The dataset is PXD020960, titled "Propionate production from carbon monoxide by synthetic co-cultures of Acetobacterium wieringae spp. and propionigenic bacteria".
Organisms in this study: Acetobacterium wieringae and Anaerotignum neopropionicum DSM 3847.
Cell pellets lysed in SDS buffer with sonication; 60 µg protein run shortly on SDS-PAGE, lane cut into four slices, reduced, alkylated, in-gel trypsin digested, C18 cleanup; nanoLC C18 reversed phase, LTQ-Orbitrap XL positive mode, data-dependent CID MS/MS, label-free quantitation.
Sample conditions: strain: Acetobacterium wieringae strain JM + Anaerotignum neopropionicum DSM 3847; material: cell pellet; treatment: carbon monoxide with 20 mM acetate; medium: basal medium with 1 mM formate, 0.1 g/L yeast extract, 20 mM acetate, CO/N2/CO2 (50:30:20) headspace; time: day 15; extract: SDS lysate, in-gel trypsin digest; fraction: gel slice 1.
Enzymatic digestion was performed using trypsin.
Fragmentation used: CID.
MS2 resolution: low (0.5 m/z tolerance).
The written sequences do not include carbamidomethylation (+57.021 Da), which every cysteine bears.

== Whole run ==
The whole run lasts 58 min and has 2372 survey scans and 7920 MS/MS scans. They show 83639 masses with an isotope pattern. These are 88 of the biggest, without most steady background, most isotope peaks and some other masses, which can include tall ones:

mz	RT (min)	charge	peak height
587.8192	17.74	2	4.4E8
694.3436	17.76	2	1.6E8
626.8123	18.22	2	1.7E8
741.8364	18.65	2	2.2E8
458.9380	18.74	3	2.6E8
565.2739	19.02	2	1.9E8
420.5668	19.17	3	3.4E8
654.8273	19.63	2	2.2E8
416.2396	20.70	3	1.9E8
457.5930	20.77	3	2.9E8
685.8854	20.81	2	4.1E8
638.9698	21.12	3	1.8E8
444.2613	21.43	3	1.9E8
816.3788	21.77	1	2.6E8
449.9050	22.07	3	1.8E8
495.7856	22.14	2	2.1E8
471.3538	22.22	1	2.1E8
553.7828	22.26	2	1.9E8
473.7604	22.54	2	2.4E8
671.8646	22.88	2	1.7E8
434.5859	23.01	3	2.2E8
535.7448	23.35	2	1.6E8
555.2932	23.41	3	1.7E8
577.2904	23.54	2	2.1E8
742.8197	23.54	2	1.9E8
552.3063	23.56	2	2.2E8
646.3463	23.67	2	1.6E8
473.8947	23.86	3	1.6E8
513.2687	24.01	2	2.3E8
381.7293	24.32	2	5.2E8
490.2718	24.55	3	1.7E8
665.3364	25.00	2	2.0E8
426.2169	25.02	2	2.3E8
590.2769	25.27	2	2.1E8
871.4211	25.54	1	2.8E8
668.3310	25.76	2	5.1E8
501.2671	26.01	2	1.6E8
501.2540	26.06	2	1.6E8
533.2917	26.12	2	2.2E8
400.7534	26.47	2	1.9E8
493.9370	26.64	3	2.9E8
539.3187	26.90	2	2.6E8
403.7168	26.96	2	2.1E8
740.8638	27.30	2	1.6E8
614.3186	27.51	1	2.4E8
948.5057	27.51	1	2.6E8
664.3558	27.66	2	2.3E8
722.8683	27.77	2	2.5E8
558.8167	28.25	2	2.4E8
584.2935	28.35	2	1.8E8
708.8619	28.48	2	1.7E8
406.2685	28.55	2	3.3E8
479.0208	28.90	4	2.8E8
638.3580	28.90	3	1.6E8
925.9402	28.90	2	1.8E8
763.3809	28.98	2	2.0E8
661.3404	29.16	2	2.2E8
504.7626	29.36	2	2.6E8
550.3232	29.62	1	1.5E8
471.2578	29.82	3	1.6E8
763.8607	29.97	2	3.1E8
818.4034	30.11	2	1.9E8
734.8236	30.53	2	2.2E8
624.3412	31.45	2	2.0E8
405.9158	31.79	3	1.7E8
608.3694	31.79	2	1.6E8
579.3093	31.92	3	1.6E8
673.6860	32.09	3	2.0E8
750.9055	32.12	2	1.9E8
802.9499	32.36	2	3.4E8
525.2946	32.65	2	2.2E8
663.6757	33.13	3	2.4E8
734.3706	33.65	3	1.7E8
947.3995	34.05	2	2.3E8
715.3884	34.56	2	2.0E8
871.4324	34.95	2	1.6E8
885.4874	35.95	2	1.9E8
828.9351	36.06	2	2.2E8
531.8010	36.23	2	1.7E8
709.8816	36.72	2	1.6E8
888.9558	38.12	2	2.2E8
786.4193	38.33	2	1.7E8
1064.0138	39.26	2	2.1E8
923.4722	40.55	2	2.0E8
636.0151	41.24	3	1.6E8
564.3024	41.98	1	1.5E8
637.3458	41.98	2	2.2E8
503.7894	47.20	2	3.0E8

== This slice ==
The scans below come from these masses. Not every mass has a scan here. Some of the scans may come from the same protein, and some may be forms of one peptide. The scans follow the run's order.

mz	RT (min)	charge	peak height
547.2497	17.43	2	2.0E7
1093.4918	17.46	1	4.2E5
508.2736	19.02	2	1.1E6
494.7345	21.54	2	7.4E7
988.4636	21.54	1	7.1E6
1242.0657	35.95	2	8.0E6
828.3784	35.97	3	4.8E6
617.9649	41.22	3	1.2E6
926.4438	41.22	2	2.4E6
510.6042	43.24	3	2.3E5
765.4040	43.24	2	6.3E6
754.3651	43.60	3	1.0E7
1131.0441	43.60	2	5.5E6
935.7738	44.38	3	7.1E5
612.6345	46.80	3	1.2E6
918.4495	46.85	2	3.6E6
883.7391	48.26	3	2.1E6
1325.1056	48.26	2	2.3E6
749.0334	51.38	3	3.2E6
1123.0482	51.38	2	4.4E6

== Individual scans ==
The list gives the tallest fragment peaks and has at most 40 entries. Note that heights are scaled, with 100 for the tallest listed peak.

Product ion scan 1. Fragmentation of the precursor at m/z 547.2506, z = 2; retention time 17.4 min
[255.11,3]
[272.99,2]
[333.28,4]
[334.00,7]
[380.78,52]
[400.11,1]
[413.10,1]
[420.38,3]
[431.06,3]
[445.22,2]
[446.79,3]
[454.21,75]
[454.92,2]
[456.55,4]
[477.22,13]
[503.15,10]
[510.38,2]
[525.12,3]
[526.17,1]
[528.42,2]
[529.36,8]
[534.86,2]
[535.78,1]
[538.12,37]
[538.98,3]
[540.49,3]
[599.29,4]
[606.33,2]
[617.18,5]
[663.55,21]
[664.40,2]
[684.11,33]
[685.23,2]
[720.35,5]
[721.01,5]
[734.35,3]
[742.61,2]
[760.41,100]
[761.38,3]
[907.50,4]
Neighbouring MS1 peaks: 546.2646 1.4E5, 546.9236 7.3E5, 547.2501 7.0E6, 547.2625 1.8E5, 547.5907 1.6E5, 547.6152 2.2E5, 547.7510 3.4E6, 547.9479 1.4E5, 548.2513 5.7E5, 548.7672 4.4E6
Annotation: 333.28 y3, 420.38 y4, 477.22 y5, 606.33 y6, 663.55 y7, 760.41 y8, 380.78 y8^2, 907.50 y9, 454.21 y9^2, 334.00 b3, 431.06 b4, 617.18 b6, 599.29 b6-18, 503.15 y10-18^2 or y10-17^2, 538.12 precursor-18^2, 664.40 y7 iso1
Interpretation: ADFPGEGSGTR
ID confidence: very high
Alternative assignments: n/a
Protein: Endo-1,4-beta-xylanase A (xynA1_1, A0A136WID8, Anaerotignum neopropionicum)

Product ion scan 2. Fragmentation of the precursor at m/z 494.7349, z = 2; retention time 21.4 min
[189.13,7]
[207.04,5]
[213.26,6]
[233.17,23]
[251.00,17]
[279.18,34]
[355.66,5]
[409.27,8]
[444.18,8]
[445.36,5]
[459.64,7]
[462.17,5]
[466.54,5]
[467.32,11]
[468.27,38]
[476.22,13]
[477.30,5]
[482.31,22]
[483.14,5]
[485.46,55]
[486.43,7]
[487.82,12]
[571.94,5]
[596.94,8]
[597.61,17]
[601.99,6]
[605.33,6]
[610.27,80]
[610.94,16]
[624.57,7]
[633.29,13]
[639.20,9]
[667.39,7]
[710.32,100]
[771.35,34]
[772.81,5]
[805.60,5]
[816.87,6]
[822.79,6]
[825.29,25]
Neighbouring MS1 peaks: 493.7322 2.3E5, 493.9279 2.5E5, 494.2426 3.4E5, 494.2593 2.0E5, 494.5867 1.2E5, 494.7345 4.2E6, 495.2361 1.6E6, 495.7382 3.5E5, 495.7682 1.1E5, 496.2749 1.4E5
Annotation: 468.27 y4, 710.32 y6, 355.66 y6^2, 825.29 y7, 279.18 b2, 251.00 a2, 485.46 precursor-18^2
Interpretation: YDLEASYK
ID confidence: very high
Alternative assignments: n/a
Protein: Endo-1,4-beta-xylanase A (xynA1_1, A0A136WID8, Anaerotignum neopropionicum)

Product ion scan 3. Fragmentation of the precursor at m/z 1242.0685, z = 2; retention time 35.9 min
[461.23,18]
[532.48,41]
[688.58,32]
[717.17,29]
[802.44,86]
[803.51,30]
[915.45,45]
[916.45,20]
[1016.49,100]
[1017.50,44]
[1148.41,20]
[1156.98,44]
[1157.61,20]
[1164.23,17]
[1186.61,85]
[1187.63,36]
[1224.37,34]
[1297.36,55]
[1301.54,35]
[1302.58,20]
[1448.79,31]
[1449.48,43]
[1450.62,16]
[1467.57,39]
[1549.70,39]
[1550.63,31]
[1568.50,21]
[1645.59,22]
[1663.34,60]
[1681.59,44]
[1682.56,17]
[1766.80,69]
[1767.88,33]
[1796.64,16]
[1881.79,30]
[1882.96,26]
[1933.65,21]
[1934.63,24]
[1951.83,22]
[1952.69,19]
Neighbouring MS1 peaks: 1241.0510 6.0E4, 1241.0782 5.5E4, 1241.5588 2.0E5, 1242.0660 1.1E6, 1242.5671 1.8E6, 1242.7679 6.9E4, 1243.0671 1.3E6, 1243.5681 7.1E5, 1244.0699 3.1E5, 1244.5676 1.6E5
Annotation: 461.23 y4, 532.48 y5, 688.58 y7, 802.44 y8, 915.45 y9, 1016.49 y10, 1186.61 y12, 1301.54 y13, 1448.79 y14, 1549.70 y15, 1766.80 y17, 1881.79 y18, 1156.98 y22^2, 717.17 b7, 1297.36 b12, 1467.57 b14, 1568.50 b15, 1681.59 b16, 1951.83 b19, 1164.23 b11-18, 1933.65 b19-18, 1148.41 y22-18^2 or y22-17^2, 803.51 y8 iso1, 916.45 y9 iso1, 1017.50 y10 iso1, 1187.63 y12 iso1, 1302.58 y13 iso1, 1550.63 y15 iso1, 1682.56 b16 iso1, 1767.88 y17 iso1, 1882.96 y18 iso1, 1934.63 b19-18 iso1, 1952.69 b19 iso1
Interpretation: AVGCDVDGCTFDGLTINGVAAENK
ID confidence: very high
Alternative assignments: n/a
Protein: Endo-1,4-beta-xylanase A (xynA1_1, A0A136WID8, Anaerotignum neopropionicum)

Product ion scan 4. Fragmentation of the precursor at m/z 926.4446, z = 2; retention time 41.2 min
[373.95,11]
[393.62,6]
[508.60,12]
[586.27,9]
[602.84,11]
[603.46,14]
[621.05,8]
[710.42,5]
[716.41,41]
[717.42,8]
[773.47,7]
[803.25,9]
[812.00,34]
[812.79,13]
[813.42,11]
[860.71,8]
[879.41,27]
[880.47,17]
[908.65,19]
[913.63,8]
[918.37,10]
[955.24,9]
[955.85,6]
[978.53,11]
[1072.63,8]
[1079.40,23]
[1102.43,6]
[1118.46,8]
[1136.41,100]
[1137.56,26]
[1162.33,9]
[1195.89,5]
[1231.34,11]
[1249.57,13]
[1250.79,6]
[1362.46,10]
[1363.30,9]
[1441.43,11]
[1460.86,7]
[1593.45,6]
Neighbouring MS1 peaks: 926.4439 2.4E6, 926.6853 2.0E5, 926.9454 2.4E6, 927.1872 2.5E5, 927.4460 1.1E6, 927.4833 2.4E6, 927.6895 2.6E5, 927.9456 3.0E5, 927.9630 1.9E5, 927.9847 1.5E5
Annotation: 621.05 y5, 879.41 y7, 978.53 y8, 1079.40 y9, 1136.41 y10, 1249.57 y11, 1362.46 y12, 812.00 y14^2, 603.46 b5, 716.41 b6, 773.47 b7, 1102.43 b10, 1118.46 y10-18, 586.27 b5-17, 918.37 precursor-17^2, 717.42 b6 iso1, 880.47 y7 iso1, 1137.56 y10 iso1, 1363.30 y12 iso1
Interpretation: NDPYLIGTVEELDAM[Oxidation]R
ID confidence: very high
Alternative assignments: n/a
Protein: Endo-1,4-beta-xylanase A (xynA1_1, A0A136WID8, Anaerotignum neopropionicum)

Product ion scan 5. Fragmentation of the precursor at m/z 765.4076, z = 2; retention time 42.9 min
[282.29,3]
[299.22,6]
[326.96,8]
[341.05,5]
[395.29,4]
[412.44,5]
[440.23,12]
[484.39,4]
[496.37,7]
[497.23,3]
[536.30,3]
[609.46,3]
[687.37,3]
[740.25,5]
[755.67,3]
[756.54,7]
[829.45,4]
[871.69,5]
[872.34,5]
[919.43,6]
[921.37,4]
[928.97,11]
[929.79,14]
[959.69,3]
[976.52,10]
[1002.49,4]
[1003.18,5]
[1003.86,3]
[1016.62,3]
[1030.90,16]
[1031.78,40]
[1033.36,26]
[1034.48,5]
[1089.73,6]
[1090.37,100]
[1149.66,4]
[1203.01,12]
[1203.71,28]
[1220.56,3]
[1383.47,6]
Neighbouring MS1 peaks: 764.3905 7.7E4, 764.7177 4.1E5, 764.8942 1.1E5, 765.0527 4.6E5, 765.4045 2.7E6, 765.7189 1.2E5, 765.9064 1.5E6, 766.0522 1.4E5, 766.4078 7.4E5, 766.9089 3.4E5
Annotation: 496.37 y4, 609.46 y5, 919.43 y7, 976.52 y8, 1033.36 y9, 1090.37 y10, 1203.71 y11, 687.37 y13^2, 326.96 b4, 440.23 b5, 921.37 b10, 1149.66 b12, 1220.56 b13, 1383.47 b14, 536.30 b7-18, 740.25 b9-18, 1016.62 b11-18, 299.22 a4, 756.54 precursor-18^2
Interpretation: VGGLIGGGFYLDAYK
ID confidence: very high
Alternative assignments: n/a
Protein: Endo-1,4-beta-xylanase A (xynA1_1, A0A136WID8, Anaerotignum neopropionicum)

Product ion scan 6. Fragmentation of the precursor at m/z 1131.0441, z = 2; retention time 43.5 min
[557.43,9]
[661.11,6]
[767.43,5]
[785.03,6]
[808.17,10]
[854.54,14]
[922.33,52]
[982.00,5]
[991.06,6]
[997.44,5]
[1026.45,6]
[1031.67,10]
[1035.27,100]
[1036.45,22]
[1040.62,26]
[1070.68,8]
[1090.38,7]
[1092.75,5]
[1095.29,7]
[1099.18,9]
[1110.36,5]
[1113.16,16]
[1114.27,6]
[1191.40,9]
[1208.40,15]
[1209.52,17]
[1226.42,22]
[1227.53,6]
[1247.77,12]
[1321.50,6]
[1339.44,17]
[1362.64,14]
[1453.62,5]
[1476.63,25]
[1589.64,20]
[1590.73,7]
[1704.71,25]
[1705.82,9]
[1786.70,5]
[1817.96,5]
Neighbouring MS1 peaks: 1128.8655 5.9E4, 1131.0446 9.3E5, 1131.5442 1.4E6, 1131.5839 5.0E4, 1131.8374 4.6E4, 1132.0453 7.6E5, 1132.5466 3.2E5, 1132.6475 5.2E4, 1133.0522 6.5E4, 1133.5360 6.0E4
Annotation: 661.11 y6, 808.17 y7, 922.33 y8, 1035.27 y9, 1247.77 y11, 1362.64 y12, 1476.63 y13, 1589.64 y14, 1704.71 y15, 1817.96 y16, 557.43 b5, 1226.42 b11, 1339.44 b12, 1453.62 b13, 1786.70 b16, 991.06 b18^2, 1040.62 b19^2, 767.43 b7-18, 997.44 b9-17, 1110.36 b10-17, 1208.40 b11-18, 1209.52 b11-17, 1321.50 b12-18, 1036.45 y9 iso1, 1227.53 b11 iso1, 1590.73 y14 iso1, 1705.82 y15 iso1
Interpretation: LTDNIDLNDLVLNM[Oxidation]GEGHVY
ID confidence: very high
Alternative assignments: n/a
Protein: Endo-1,4-beta-xylanase A (xynA1_1, A0A136WID8, Anaerotignum neopropionicum)

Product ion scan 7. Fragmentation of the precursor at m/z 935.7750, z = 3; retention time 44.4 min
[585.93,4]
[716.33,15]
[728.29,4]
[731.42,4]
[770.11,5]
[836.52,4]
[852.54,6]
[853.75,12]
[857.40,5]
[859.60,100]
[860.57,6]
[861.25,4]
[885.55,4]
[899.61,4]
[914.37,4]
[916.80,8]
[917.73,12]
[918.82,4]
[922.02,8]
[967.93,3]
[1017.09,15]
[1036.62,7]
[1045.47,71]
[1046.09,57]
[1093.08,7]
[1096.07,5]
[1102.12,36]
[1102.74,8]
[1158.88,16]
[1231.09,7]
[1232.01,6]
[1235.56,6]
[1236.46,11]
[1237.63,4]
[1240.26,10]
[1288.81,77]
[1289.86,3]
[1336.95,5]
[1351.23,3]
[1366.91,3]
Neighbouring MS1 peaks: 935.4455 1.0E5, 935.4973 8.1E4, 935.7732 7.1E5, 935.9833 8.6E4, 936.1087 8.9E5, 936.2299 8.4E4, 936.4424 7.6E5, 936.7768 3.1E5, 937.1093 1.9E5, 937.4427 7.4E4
Annotation: 728.29 y6, 731.42 y12^2, 852.54 y14^2, 916.80 y15^2, 1017.09 y17^2, 1045.47 y18^2, 1102.12 y19^2, 1158.88 y20^2, 1240.26 y21^2, 1288.81 y22^2, 859.60 y22^3, 716.33 b6, 917.73 b16^2, 1096.07 b19^2, 857.40 b8-17, 853.75 y22-18^3 or y22-17^3
Interpretation: NDPYLIGTVEELDAM[Oxidation]REDLGGYYR
ID confidence: very high
Alternative assignments: n/a
Protein: Endo-1,4-beta-xylanase A (xynA1_1, A0A136WID8, Anaerotignum neopropionicum)

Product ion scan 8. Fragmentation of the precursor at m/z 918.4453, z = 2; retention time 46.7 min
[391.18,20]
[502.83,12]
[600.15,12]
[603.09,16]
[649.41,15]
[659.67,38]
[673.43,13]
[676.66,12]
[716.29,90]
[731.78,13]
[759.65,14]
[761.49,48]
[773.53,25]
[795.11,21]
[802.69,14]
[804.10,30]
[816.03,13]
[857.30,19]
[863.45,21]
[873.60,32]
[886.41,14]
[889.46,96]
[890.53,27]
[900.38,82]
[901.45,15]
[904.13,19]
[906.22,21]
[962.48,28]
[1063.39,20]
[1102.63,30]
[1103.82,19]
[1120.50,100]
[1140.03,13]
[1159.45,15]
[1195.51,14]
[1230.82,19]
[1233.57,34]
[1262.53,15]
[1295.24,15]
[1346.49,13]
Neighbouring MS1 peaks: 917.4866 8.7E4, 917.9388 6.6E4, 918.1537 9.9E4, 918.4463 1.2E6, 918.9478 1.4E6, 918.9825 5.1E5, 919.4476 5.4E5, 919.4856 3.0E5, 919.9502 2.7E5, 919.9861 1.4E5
Compared with scan 4, the neutral mass is about 16.00 Da lighter. Recurring here: that scan's b5, b6, b7 and b10. Moved by the same mass: that scan's y7 to 863.45, y8 to 962.48, y9 to 1063.39, y10 to 1120.50, y11 to 1233.57.
Annotation: 863.45 y7, 962.48 y8, 1063.39 y9, 1120.50 y10, 1233.57 y11, 1346.49 y12, 804.10 y14^2, 603.09 b5, 716.29 b6, 773.53 b7, 1102.63 b10, 795.11 y14-18^2, 857.30 b8-17, 1103.82 b10 iso1
Interpretation: NDPYLIGTVEELDAMR
ID confidence: very high
Alternative assignments: n/a
Protein: Endo-1,4-beta-xylanase A (xynA1_1, A0A136WID8, Anaerotignum neopropionicum)

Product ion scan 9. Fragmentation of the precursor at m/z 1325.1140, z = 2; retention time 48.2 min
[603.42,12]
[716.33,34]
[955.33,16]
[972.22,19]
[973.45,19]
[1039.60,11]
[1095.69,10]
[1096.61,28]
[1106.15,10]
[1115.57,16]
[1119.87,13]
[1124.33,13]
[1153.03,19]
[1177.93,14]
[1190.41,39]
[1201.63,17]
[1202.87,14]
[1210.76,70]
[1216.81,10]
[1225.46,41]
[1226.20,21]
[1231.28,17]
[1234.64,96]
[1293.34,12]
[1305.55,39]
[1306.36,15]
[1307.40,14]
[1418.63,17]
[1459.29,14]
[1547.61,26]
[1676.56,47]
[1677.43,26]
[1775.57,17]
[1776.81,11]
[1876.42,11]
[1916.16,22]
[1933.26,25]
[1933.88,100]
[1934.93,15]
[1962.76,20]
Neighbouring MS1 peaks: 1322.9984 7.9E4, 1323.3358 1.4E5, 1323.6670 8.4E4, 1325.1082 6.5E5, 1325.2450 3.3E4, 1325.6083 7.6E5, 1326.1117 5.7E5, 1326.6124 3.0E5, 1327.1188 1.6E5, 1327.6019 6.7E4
Compared with scan 4, the neutral mass is about 797.34 Da heavier. The peaks in common include that scan's b5 and b6. Shifted by that mass, divided by the ion's charge: scan 4's y5 to 1418.63 (y12 here), y7 to 1676.56 (y14 here), y8 to 1775.57 (y15 here), y10 to 1933.88 (y17 here), y14^2 to 1210.76 (y21^2 here).
Annotation: 972.22 y8, 1190.41 y10, 1305.55 y11, 1418.63 y12, 1547.61 y13, 1676.56 y14, 1775.57 y15, 1933.88 y17, 1210.76 y21^2, 603.42 b5, 716.33 b6, 973.45 b9, 1231.28 b11, 1962.76 b17, 1039.60 b18^2, 1124.33 b20^2, 1234.64 b22^2, 1201.63 y21-18^2, 955.33 b9-18 or y8-17, 1153.03 b21^2 or y20-18^2, 1306.36 y11 iso1, 1677.43 y14 iso1, 1934.93 y17 iso1
Interpretation: NDPYLIGTVEELDAM[Oxidation]REDLGGYY
ID confidence: very high
Alternative assignments: n/a
Protein: Endo-1,4-beta-xylanase A (xynA1_1, A0A136WID8, Anaerotignum neopropionicum)

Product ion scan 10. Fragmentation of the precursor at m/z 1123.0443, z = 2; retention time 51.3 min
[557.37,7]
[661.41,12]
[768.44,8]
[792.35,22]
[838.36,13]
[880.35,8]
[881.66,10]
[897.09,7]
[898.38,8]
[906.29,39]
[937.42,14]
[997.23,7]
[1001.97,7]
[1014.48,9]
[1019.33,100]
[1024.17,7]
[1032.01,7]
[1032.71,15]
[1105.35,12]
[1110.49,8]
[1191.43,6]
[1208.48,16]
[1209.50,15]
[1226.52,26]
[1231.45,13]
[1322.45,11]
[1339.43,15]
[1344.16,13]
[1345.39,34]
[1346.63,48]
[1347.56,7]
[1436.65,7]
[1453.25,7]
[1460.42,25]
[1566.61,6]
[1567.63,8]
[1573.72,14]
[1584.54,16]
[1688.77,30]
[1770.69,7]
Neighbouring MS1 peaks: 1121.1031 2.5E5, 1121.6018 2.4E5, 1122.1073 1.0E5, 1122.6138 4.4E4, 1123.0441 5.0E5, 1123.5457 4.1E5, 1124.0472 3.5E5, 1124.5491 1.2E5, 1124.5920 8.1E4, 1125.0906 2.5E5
Compared with scan 6, this peptide measures about 16.00 Da lighter. The peaks in common include that scan's b5, b11, b12 and y6. Shifted by that mass, divided by the ion's charge: scan 6's b16 to 1770.69, b19^2 to 1032.71, y7 to 792.35, y8 to 906.29, y9 to 1019.33.
Annotation: 661.41 y6, 792.35 y7, 906.29 y8, 1019.33 y9, 1231.45 y11, 1346.63 y12, 1460.42 y13, 1573.72 y14, 1688.77 y15, 557.37 b5, 1014.48 b9, 1226.52 b11, 1339.43 b12, 1584.54 b14, 1770.69 b16, 1032.71 b19^2, 768.44 b7-17, 997.23 b9-17, 1110.49 b10-17, 1208.48 b11-18, 1322.45 b12-17, 1436.65 b13-17, 1566.61 b14-18, 1567.63 b14-17, 1347.56 y12 iso1
Interpretation: LTDNIDLNDLVLNMGEGHVY
ID confidence: very high
Alternative assignments: n/a
Protein: Endo-1,4-beta-xylanase A (xynA1_1, A0A136WID8, Anaerotignum neopropionicum)

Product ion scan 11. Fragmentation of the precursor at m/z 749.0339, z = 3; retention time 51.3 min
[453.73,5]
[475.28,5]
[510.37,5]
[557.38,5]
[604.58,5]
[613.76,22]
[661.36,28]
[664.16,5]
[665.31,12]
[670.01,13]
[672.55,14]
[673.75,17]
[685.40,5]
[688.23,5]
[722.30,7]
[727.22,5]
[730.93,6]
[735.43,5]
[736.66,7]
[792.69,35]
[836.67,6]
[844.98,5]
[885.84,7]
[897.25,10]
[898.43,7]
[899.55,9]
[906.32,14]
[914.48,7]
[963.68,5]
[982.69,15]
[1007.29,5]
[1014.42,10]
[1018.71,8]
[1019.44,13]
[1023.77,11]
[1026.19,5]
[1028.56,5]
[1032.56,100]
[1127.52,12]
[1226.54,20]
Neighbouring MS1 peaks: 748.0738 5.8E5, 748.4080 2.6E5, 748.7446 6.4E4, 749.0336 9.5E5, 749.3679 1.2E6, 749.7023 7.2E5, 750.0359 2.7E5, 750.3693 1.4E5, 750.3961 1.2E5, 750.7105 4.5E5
The same neutral mass as scan 10, in a different charge state and at about the same time. Shared peaks include that scan's b5, b9, b11, b19^2, y6, y8 and y9.
Annotation: 475.28 y4, 661.36 y6, 906.32 y8, 453.73 y8^2, 1019.44 y9, 510.37 y9^2, 673.75 y12^2, 730.93 y13^2, 844.98 y15^2, 557.38 b5, 672.55 b6, 899.55 b8, 1014.42 b9, 1127.52 b10, 1226.54 b11, 613.76 b11^2, 792.69 b14^2, 885.84 b16^2, 914.48 b17^2, 1032.56 b19^2, 1023.77 b19-18^2, 665.31 y12-17^2 or y12-18^2
Interpretation: LTDNIDLNDLVLNMGEGHVY
ID confidence: very high
Alternative assignments: n/a
Protein: Endo-1,4-beta-xylanase A (xynA1_1, A0A136WID8, Anaerotignum neopropionicum)

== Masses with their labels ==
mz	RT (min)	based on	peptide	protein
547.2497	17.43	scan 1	ADFPGEGSGTR	Endo-1,4-beta-xylanase A (A0A136WID8)
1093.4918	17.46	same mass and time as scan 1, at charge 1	ADFPGEGSGTR	Endo-1,4-beta-xylanase A (A0A136WID8)
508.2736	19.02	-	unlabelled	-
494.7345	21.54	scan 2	YDLEASYK	Endo-1,4-beta-xylanase A (A0A136WID8)
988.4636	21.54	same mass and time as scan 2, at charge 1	YDLEASYK	Endo-1,4-beta-xylanase A (A0A136WID8)
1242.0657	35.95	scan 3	AVGCDVDGCTFDGLTINGVAAENK	Endo-1,4-beta-xylanase A (A0A136WID8)
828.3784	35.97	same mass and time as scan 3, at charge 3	AVGCDVDGCTFDGLTINGVAAENK	Endo-1,4-beta-xylanase A (A0A136WID8)
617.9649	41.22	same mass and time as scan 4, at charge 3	NDPYLIGTVEELDAM[Oxidation]R	Endo-1,4-beta-xylanase A (A0A136WID8)
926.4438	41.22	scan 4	NDPYLIGTVEELDAM[Oxidation]R	Endo-1,4-beta-xylanase A (A0A136WID8)
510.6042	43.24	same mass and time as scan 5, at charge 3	VGGLIGGGFYLDAYK	Endo-1,4-beta-xylanase A (A0A136WID8)
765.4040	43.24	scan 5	VGGLIGGGFYLDAYK	Endo-1,4-beta-xylanase A (A0A136WID8)
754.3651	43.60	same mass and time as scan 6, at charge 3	LTDNIDLNDLVLNM[Oxidation]GEGHVY	Endo-1,4-beta-xylanase A (A0A136WID8)
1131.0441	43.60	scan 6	LTDNIDLNDLVLNM[Oxidation]GEGHVY	Endo-1,4-beta-xylanase A (A0A136WID8)
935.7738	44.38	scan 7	NDPYLIGTVEELDAM[Oxidation]REDLGGYYR	Endo-1,4-beta-xylanase A (A0A136WID8)
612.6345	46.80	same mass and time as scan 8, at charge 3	NDPYLIGTVEELDAMR	Endo-1,4-beta-xylanase A (A0A136WID8)
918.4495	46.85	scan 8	NDPYLIGTVEELDAMR	Endo-1,4-beta-xylanase A (A0A136WID8)
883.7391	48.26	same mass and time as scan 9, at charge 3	NDPYLIGTVEELDAM[Oxidation]REDLGGYY	Endo-1,4-beta-xylanase A (A0A136WID8)
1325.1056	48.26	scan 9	NDPYLIGTVEELDAM[Oxidation]REDLGGYY	Endo-1,4-beta-xylanase A (A0A136WID8)
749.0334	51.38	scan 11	LTDNIDLNDLVLNMGEGHVY	Endo-1,4-beta-xylanase A (A0A136WID8)
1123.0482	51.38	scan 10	LTDNIDLNDLVLNMGEGHVY	Endo-1,4-beta-xylanase A (A0A136WID8)

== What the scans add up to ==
- Scans 1, 2, 3, 4, 5, 6, 7, 8, 9, 10 and 11: 8 peptides of Endo-1,4-beta-xylanase A (xynA1_1, A0A136WID8, Anaerotignum neopropionicum). These scans cover residues 27-61, 324-338, 424-451 and 754-777 of its 1515 residues.